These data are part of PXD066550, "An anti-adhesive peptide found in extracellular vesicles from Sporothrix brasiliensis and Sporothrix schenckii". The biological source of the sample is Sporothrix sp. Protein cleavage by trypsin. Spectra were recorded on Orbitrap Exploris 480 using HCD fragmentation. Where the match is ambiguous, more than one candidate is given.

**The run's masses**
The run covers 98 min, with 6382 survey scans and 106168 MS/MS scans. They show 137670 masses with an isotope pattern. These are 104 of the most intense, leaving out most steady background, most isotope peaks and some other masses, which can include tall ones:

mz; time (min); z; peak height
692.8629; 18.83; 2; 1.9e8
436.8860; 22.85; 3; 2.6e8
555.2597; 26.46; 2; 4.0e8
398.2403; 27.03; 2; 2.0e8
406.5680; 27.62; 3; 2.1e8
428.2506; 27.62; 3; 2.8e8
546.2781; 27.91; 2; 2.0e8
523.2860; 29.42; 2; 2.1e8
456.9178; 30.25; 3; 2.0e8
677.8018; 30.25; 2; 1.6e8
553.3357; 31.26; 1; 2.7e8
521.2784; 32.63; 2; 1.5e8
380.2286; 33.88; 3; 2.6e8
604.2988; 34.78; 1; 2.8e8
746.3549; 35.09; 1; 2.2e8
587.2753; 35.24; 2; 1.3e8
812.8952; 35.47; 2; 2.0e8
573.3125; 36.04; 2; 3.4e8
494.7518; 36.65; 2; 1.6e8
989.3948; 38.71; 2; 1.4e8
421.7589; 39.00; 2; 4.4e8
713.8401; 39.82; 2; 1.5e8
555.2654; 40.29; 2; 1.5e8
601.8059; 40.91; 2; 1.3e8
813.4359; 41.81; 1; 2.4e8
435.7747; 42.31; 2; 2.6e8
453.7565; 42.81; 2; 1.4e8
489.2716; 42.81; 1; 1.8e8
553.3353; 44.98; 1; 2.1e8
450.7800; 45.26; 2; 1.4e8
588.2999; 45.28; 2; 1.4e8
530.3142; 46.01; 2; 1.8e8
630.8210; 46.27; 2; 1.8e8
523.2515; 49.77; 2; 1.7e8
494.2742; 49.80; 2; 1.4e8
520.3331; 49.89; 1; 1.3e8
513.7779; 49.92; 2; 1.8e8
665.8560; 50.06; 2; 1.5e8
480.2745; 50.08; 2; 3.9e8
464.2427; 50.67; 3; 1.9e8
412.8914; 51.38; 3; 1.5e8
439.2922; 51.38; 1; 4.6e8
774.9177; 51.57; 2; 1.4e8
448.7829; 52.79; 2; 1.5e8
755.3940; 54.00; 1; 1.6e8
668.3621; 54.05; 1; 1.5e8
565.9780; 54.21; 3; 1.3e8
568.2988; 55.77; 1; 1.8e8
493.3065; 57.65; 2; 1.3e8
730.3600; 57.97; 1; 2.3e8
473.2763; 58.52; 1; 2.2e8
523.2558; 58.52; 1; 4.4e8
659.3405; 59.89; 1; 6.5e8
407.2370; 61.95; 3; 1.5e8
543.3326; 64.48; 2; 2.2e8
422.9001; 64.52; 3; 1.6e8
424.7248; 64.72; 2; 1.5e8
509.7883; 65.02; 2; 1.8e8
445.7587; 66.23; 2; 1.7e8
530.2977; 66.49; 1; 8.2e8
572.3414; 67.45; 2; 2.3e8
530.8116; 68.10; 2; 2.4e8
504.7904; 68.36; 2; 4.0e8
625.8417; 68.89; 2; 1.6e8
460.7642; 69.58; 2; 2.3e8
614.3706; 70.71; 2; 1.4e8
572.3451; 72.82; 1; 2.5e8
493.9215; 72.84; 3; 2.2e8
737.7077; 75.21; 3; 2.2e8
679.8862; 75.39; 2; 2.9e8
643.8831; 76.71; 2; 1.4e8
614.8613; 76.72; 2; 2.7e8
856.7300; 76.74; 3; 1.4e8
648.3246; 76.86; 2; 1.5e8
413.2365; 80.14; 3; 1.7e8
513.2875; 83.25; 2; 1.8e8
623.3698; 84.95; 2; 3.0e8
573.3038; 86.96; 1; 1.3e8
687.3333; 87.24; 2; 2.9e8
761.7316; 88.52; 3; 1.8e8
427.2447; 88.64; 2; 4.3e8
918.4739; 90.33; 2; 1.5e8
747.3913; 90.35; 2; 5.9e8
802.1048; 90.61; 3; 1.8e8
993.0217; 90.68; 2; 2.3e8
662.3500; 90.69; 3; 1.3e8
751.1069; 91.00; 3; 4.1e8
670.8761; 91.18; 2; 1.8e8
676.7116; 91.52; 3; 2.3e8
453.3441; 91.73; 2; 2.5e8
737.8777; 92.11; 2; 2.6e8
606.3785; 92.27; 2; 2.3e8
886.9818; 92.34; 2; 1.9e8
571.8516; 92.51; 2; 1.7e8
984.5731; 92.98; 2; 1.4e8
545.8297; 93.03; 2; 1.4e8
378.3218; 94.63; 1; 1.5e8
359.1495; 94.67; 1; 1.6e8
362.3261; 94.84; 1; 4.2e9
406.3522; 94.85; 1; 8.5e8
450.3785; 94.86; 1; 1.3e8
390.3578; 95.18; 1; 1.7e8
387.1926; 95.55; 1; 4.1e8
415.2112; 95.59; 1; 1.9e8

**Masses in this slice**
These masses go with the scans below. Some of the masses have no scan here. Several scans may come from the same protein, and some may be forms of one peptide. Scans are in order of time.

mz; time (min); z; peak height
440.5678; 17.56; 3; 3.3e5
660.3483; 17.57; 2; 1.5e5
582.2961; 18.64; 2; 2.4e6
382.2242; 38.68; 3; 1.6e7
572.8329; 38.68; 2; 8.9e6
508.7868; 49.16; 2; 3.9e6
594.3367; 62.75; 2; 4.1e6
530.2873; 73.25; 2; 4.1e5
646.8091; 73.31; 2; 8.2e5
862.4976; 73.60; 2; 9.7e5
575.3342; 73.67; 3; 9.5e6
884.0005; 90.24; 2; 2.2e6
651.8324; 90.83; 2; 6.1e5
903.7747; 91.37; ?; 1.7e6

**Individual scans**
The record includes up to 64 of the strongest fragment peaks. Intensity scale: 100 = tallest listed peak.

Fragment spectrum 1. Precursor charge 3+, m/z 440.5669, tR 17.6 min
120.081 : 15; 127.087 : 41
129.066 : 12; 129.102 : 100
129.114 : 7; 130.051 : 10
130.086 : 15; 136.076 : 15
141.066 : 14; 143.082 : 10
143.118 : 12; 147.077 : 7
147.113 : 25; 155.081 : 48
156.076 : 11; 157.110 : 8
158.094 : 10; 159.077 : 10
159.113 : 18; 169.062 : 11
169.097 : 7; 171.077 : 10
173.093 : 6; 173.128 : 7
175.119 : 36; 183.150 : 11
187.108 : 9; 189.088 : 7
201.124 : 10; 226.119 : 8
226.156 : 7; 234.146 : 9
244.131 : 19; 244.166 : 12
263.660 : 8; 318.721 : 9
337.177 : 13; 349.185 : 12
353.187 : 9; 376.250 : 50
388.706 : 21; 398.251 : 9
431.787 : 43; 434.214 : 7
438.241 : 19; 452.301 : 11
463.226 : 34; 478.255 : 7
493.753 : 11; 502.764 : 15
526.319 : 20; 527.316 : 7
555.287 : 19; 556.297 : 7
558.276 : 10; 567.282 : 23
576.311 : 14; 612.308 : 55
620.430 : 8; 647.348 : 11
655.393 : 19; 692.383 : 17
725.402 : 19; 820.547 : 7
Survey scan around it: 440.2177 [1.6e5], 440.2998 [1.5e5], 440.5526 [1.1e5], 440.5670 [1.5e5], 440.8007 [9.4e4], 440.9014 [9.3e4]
Leading candidate: RLQQM[+15.9949]ALNSSR
How sure: fairly high
Source protein: Prohibitin (PHB2, A0ABP0BEI3, Sporothrix eucalyptigena)
Assigned peaks: y1 = 175.119, y3 = 349.185, y4 = 463.226, y5 = 576.311, y6 = 647.348, b3 = 398.251, b4^2 = 263.660, b5^2 = 337.177, y1-H2O = 157.110, y1-NH3 = 158.094, b2-NH3^2 = 127.087, a1 = 129.114

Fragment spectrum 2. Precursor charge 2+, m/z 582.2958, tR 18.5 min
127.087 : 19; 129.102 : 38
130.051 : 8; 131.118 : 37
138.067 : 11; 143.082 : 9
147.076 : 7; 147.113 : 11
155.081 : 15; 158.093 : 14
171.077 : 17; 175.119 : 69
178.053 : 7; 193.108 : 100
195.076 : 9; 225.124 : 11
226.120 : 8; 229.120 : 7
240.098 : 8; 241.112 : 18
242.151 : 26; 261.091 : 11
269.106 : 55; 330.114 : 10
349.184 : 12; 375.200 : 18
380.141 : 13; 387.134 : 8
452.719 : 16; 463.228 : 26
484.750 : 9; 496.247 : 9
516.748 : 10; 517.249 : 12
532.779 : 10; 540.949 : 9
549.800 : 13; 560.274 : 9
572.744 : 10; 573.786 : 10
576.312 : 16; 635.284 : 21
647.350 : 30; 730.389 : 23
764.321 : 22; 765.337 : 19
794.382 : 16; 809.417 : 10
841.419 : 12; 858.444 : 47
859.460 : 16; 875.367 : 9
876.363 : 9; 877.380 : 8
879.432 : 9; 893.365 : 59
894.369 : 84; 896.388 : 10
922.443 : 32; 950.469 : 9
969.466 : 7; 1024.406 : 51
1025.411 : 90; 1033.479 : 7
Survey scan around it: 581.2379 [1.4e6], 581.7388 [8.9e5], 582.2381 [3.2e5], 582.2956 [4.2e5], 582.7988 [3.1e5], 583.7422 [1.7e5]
Against scan 1, the neutral mass is about 156.10 Da lighter. Recurring here: that scan's y1, y3, y4, y5 and y6. Moved by the same mass: scan 1's b3 to 242.151 (b2 here).
Leading candidate: LQQM[+15.9949]ALNSSR
How sure: high
Source protein: Prohibitin (PHB2, A0ABP0BEI3, Sporothrix eucalyptigena)
Assigned peaks: y1 = 175.119, y3 = 349.184, y4 = 463.228, y5 = 576.312, y6 = 647.350, y7 = 794.382, y8 = 922.443, b2 = 242.151, b4 = 517.249, y1-NH3 = 158.093, y7-CH4SO = 730.389, y8-CH4SO = 858.444, y8-H2O^2 = 452.719, y9-NH3 = 1033.479, y9-H2O^2 = 516.748, b2-NH3 = 225.124, prec-NH3^2 = 573.786

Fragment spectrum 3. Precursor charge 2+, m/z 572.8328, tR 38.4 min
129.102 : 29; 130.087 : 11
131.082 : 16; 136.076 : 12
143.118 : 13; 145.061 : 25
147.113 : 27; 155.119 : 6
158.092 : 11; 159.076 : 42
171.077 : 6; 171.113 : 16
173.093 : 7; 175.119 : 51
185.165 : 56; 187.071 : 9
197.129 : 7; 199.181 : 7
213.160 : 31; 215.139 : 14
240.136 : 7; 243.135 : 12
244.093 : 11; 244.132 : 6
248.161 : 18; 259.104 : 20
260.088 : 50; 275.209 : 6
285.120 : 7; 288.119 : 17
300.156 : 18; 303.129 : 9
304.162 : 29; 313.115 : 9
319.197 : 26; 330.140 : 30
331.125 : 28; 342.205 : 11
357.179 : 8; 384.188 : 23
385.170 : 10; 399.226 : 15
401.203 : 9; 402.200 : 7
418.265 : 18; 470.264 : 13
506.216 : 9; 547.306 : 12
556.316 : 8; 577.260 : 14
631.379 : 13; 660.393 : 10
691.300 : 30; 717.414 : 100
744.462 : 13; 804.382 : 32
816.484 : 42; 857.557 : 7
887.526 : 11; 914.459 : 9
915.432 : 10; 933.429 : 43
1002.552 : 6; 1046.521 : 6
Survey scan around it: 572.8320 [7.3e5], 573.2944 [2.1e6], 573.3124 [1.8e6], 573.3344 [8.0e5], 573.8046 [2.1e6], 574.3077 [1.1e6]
Leading candidate: SAELIGDAIKK
How sure: fairly high
Source protein: Prohibitin (PHB2, A0ABP0BEI3, Sporothrix eucalyptigena)
Assigned peaks: y1 = 147.113, y2 = 275.209, y6 = 631.379, y7 = 744.462, b2 = 159.076, b3 = 288.119, b4 = 401.203, y1-H2O = 129.102, y1-NH3 = 130.087, a2 = 131.082

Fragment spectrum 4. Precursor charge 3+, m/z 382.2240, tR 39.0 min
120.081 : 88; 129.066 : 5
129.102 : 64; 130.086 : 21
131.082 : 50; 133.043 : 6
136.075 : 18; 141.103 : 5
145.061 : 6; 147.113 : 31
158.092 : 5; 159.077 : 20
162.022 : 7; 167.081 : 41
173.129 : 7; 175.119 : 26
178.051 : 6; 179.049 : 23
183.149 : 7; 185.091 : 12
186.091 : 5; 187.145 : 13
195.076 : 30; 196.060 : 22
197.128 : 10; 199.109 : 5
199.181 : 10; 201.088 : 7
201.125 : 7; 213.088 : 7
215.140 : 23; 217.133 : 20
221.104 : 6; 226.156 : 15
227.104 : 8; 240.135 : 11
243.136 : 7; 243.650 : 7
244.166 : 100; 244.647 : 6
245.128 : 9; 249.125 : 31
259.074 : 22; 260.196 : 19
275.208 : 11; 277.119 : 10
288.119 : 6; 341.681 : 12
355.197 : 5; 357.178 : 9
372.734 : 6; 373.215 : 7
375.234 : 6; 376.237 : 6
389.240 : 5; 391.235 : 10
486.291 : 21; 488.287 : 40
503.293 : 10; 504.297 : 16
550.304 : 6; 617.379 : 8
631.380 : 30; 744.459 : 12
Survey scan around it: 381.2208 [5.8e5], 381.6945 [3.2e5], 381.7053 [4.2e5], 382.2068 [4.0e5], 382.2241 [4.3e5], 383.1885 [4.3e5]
Same neutral mass as scan 3, at another charge. Shared peaks include scan 3's b2, b3, y1, y2, y6 and y7.
Leading candidate: SAELIGDAIKK
How sure: high
Source protein: Prohibitin (PHB2, A0ABP0BEI3, Sporothrix eucalyptigena)
Assigned peaks: y1 = 147.113, y2 = 275.208, y6 = 631.380, y7 = 744.459, y7^2 = 372.734, b2 = 159.077, b3 = 288.119, y1-H2O = 129.102, y1-NH3 = 130.086, a2 = 131.082

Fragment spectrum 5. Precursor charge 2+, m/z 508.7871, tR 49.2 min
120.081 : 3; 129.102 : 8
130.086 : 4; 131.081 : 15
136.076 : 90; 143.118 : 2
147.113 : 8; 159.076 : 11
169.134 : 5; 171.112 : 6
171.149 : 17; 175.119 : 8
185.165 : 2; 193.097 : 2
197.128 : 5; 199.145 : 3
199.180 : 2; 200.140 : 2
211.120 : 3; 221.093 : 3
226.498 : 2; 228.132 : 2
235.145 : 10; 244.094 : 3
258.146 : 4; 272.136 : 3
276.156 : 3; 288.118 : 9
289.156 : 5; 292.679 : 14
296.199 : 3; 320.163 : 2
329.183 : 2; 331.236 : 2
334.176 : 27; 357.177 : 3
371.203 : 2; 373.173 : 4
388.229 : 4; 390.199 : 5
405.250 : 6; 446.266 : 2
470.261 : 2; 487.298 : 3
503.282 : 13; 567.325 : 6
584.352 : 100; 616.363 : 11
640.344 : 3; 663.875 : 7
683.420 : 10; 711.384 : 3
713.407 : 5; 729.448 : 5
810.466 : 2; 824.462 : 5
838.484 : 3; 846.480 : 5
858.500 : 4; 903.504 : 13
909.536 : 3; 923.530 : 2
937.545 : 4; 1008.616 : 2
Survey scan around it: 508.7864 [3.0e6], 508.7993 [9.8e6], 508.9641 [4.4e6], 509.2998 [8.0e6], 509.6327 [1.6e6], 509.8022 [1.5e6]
Compared with scan 4, this peptide measures about 128.09 Da lighter. Recurring here: that scan's b2, b3 and y1. Moved by the same mass: scan 4's y6 to 503.282 (y5 here), y7 to 616.363 (y6 here).
Leading candidate: SAELIGDAIK
How sure: high
Source protein: Prohibitin (PHB2, A0ABP0BEI3, Sporothrix eucalyptigena)
Assigned peaks: y1 = 147.113, y3 = 331.236, y4 = 446.266, y5 = 503.282, y6 = 616.363, y7 = 729.448, y8 = 858.500, b2 = 159.076, b3 = 288.118, y1-H2O = 129.102, y1-NH3 = 130.086, a2 = 131.081
Likely also present: LGYVPVVNR (2+, m/z 508.80): b2 = 171.112, y1 = 175.119, b3 = 334.176, y3 = 388.229, y4 = 487.298, y5 = 584.352, y6 = 683.420, y7 = 846.480, y8 = 903.504

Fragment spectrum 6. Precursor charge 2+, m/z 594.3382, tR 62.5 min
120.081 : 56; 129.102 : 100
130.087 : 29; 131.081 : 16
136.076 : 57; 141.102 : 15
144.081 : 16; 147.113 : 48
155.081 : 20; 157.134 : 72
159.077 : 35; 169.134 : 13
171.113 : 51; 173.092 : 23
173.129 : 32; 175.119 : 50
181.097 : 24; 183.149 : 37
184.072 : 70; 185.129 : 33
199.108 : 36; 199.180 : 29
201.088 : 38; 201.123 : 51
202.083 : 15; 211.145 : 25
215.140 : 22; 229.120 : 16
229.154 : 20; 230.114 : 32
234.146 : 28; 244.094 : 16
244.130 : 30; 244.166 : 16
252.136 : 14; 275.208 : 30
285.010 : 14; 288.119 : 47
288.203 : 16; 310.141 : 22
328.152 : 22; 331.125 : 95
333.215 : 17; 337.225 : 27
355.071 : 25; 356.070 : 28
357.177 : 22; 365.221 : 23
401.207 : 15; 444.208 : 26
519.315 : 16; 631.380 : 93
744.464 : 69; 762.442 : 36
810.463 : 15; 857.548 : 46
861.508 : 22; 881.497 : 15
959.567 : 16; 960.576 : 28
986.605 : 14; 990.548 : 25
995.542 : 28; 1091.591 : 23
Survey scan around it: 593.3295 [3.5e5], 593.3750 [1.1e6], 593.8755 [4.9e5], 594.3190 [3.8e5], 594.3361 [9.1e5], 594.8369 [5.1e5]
Against scan 3, the neutral mass is about 43.01 Da heavier. Recurring here: scan 3's y1, y2, y6 and y7. Shifted by that mass: that scan's b2 to 202.083, b3 to 331.125, b4 to 444.208.
Leading candidate: [+43.0058]-SAELIGDAIKK
How sure: fairly high
Source protein: Prohibitin (PHB2, A0ABP0BEI3, Sporothrix eucalyptigena)
Assigned peaks: y1 = 147.113, y2 = 275.208, y6 = 631.380, y7 = 744.464, y8 = 857.548, b2 = 202.083, b3 = 331.125, b4 = 444.208, y1-H2O = 129.102, y1-NH3 = 130.087, b2-H2O = 184.072, GDA internal = 244.094, IGDA internal = 357.177

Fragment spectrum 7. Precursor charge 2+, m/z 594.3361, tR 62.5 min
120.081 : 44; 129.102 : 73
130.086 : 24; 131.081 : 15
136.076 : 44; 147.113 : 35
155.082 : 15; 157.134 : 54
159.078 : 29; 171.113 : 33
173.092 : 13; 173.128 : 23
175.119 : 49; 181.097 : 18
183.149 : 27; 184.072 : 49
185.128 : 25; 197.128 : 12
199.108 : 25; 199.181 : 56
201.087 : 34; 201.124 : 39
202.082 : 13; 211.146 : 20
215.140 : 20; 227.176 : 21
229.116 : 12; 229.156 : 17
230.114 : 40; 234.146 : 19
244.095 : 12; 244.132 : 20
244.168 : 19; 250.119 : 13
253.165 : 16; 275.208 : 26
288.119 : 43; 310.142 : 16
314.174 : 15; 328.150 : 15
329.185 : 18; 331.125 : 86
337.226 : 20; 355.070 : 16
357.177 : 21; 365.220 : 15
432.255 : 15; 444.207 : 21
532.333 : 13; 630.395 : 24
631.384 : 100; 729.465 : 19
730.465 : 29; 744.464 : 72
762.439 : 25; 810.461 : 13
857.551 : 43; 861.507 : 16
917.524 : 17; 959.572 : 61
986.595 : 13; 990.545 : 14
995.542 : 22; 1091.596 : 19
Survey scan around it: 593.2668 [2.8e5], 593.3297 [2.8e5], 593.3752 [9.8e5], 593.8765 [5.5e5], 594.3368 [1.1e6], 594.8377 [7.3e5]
Same precursor as scan 6 and at about the same time. Recurring here: that scan's b2, b3, b4, y1, y2, y6, y7 and y8.
Leading candidate: [+43.0058]-SAELIGDAIKK
How sure: fairly high
Source protein: Prohibitin (PHB2, A0ABP0BEI3, Sporothrix eucalyptigena)
Assigned peaks: y1 = 147.113, y2 = 275.208, y6 = 631.384, y7 = 744.464, y8 = 857.551, y9 = 986.595, b2 = 202.082, b3 = 331.125, b4 = 444.207, y1-H2O = 129.102, y1-NH3 = 130.086, b2-H2O = 184.072, GDA internal = 244.095, AEL internal = 314.174, IGDA internal = 357.177

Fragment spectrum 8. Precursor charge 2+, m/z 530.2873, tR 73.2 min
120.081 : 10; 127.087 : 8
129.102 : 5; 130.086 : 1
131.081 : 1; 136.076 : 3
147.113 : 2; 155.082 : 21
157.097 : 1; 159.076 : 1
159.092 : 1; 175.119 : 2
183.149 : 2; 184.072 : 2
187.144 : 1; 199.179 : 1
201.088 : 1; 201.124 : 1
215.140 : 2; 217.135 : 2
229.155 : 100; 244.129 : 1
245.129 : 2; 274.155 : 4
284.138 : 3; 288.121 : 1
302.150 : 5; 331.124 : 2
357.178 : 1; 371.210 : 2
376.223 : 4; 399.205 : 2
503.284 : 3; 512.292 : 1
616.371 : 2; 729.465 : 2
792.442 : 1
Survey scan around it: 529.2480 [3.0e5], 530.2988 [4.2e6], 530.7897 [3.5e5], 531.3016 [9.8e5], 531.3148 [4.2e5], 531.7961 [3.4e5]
Leading candidate: [+43.0058]-SAELIGDAIK
How sure: very low
Source protein: Prohibitin (PHB2, A0ABP0BEI3, Sporothrix eucalyptigena), if the peptide is right
Assigned peaks: y1 = 147.113, y5 = 503.284, y6 = 616.371, y7 = 729.465, b3 = 331.124, y1-H2O = 129.102, y1-NH3 = 130.086, b2-H2O = 184.072

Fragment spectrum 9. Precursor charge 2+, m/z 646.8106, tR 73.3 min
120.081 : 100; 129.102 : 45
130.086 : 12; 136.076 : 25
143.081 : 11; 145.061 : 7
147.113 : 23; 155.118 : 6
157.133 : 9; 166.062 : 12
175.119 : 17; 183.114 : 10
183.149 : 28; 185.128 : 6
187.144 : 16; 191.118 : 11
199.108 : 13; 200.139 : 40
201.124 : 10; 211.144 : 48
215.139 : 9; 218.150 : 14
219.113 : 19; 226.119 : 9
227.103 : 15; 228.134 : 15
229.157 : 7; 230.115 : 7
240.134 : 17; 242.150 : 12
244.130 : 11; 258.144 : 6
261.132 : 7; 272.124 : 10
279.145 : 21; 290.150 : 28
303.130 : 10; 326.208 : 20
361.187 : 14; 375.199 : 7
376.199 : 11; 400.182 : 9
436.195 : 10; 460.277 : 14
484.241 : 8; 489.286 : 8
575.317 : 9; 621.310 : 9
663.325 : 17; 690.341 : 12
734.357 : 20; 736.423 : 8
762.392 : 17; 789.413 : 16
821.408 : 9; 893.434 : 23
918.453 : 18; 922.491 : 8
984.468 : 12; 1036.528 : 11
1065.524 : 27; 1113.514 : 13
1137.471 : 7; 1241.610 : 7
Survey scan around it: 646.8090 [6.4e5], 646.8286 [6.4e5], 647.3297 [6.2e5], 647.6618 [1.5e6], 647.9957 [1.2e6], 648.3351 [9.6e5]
Leading candidate: [+43.0058]-DLQMVNITC[+57.0215]R
How sure: very low
Source protein: Prohibitin (PHB2, A0ABP0BEI3, Sporothrix eucalyptigena), if the peptide is right
Assigned peaks: y1 = 175.119, y3 = 436.195, y5 = 663.325, y6 = 762.392, y7 = 893.434, b2 = 272.124, b3 = 400.182, a2 = 244.130

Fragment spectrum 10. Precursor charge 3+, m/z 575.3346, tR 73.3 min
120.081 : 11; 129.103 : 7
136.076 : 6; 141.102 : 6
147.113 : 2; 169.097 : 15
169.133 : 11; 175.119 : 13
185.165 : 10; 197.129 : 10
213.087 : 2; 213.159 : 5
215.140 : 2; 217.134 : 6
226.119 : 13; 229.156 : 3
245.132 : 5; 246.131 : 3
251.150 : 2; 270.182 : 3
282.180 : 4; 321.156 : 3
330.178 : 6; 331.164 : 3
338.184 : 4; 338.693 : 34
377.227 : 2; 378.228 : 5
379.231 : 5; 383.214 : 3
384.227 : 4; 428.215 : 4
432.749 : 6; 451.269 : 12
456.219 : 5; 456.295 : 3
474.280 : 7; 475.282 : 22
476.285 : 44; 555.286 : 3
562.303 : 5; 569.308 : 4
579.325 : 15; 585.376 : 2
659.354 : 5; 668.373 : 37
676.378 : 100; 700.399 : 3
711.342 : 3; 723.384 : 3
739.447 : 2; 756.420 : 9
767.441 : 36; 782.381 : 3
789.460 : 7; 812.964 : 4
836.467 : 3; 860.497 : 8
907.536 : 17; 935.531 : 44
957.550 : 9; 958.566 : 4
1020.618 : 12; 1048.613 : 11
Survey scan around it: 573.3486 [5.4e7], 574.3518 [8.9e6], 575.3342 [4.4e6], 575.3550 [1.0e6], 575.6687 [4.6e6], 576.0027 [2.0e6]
Leading candidate: VLSRPDVPALPQIYR
How sure: high
Source protein: Prohibitin (PHB2, A0ABP0BEI3, Sporothrix eucalyptigena)
Assigned peaks: y1 = 175.119, y2 = 338.184, y3 = 451.269, y4 = 579.325, y5 = 676.378, y5^2 = 338.693, y6 = 789.460, y7 = 860.497, y8 = 957.550, y13^2 = 756.420, y14^2 = 812.964, b2 = 213.159, b4 = 456.295, b6 = 668.373, b7 = 767.441, b7^2 = 384.227, b8^2 = 432.749, b9 = 935.531, b10 = 1048.613, y2-NH3 = 321.156, y4-NH3 = 562.303, y5-NH3 = 659.354, y5-NH3^2 = 330.178, b3-H2O = 282.180, a2 = 185.165, a7 = 739.447, a9 = 907.536, a10 = 1020.618, PA-CO internal = 141.102, PA internal = 169.097, VP-CO internal = 169.133, VP internal = 197.129, PD internal = 213.087, PQ internal = 226.119, PALP internal = 379.231, SRPD internal = 456.219, Imm-Y = 136.076

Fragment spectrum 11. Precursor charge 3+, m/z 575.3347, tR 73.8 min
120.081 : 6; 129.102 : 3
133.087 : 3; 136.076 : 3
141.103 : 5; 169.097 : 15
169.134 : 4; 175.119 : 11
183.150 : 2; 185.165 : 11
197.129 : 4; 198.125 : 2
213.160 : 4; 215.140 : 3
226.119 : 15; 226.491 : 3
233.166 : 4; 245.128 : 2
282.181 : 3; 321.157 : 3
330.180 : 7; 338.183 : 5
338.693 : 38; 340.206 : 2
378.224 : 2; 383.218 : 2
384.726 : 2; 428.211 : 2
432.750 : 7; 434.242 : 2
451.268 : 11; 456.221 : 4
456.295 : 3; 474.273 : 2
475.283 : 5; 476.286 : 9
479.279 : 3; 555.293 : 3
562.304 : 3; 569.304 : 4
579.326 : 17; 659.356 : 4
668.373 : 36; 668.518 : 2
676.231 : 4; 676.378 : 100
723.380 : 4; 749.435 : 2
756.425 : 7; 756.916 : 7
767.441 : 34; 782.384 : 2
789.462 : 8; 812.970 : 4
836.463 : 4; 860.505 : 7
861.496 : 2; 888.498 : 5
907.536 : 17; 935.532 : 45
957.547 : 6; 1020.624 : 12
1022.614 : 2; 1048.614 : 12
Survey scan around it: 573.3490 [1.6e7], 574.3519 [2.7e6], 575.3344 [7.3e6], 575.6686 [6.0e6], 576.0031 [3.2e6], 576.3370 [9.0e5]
The same precursor as scan 10. Recurring here: that scan's y4, y5, y5^2, y6, y7, y8, y13^2 and y14^2.
Leading candidate: VLSRPDVPALPQIYR
How sure: high
Source protein: Prohibitin (PHB2, A0ABP0BEI3, Sporothrix eucalyptigena)
Assigned peaks: y1 = 175.119, y2 = 338.183, y3 = 451.268, y4 = 579.326, y5 = 676.378, y5^2 = 338.693, y6 = 789.462, y7 = 860.505, y8 = 957.547, y8^2 = 479.279, y13^2 = 756.425, y14^2 = 812.970, b2 = 213.160, b4 = 456.295, b6 = 668.373, b7 = 767.441, b8^2 = 432.750, b9 = 935.532, b10 = 1048.614, y2-NH3 = 321.157, y3-NH3 = 434.242, y4-NH3 = 562.304, y5-NH3 = 659.356, y5-NH3^2 = 330.180, b3-H2O = 282.181, b7-H2O = 749.435, a2 = 185.165, a9 = 907.536, a10 = 1020.624, PA-CO internal = 141.103, PA internal = 169.097, VP-CO internal = 169.134, VP internal = 197.129, PQ-CO internal = 198.125, PQ internal = 226.119, SRPD internal = 456.221, Imm-Y = 136.076

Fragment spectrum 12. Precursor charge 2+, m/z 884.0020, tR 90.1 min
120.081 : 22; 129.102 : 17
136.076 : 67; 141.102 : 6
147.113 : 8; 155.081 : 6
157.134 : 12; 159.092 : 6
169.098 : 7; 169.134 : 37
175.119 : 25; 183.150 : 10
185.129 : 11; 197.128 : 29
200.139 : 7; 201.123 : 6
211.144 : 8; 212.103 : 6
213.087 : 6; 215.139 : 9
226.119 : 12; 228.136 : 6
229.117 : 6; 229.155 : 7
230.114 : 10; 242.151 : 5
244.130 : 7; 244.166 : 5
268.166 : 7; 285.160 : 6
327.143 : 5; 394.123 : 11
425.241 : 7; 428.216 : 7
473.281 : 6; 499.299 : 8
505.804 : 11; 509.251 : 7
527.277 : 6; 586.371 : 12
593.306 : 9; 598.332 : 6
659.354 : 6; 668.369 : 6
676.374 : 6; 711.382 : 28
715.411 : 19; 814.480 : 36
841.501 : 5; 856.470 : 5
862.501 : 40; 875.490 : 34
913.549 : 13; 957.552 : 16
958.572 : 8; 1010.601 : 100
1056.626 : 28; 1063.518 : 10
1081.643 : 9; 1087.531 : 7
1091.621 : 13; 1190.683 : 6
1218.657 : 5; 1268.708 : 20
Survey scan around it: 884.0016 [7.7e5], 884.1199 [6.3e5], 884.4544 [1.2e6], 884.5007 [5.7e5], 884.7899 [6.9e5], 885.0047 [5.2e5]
Leading candidate: [+43.0058]-VLSRPDVPALPQIYR
How sure: very low
Source protein: Prohibitin (PHB2, A0ABP0BEI3, Sporothrix eucalyptigena), if the peptide is right
Assigned peaks: y1 = 175.119, y5 = 676.374, y8 = 957.552, y9 = 1056.626, y11 = 1268.708, b4 = 499.299, b6 = 711.382, b10 = 1091.621, b13^2 = 715.411, y5-NH3 = 659.354, prec-NH3^2 = 875.490, VPA internal = 268.166, Imm-Y = 136.076

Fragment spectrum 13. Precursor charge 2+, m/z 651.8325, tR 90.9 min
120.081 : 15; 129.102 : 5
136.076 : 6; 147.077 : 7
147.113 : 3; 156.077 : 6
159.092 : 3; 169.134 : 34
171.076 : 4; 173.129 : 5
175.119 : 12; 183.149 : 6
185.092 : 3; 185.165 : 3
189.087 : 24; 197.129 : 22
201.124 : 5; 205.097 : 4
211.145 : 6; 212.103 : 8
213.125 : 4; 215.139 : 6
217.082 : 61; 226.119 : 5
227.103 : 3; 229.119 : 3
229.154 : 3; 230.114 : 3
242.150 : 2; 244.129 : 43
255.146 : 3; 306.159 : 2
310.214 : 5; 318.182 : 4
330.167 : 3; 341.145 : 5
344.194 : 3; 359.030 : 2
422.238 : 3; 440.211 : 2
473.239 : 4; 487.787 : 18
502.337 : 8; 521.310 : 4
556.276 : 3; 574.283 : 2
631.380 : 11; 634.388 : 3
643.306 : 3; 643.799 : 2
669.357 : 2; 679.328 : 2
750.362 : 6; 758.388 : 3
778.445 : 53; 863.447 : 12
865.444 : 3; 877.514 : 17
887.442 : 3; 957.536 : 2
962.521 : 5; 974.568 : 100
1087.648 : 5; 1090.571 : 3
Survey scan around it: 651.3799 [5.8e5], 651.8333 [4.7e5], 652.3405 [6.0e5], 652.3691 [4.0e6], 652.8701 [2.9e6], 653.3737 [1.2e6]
Leading candidate: DPQVLALMEMR
How sure: fairly high
Source protein: Sister chromatid cohesion protein 1 (MCD1, A0ABP0BE60, Sporothrix eucalyptigena)
Assigned peaks: y1 = 175.119, y2 = 306.159, y5 = 679.328, y6 = 750.362, y7 = 863.447, y8 = 962.521, y9 = 1090.571, b3 = 341.145, b4 = 440.211, a2 = 185.092

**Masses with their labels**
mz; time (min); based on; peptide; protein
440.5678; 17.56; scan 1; RLQQM[+15.9949]ALNSSR; PHB2
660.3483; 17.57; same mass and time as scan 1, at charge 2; RLQQM[+15.9949]ALNSSR; PHB2
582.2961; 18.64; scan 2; LQQM[+15.9949]ALNSSR; PHB2
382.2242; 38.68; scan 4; SAELIGDAIKK; PHB2
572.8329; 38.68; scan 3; SAELIGDAIKK; PHB2
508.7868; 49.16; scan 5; SAELIGDAIK; PHB2
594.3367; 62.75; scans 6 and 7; [+43.0058]-SAELIGDAIKK; PHB2
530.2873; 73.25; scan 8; [+43.0058]-SAELIGDAIK (only a guess); PHB2, if the peptide is right
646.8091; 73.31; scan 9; [+43.0058]-DLQMVNITC[+57.0215]R (only a guess); PHB2, if the peptide is right
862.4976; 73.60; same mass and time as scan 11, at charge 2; VLSRPDVPALPQIYR; PHB2
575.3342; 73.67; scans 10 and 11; VLSRPDVPALPQIYR; PHB2
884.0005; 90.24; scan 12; [+43.0058]-VLSRPDVPALPQIYR (only a guess); PHB2, if the peptide is right
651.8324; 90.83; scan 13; DPQVLALMEMR; MCD1
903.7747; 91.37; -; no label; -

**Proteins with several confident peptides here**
- Scans 1, 2, 3, 4, 5, 6, 7, 10 and 11: 5 peptides of Prohibitin (PHB2, A0ABP0BEI3, Sporothrix eucalyptigena). These scans cover residues 13-23, 126-140 and 252-262 of its 310 residues. Scans 8, 9 and 12 may belong here too.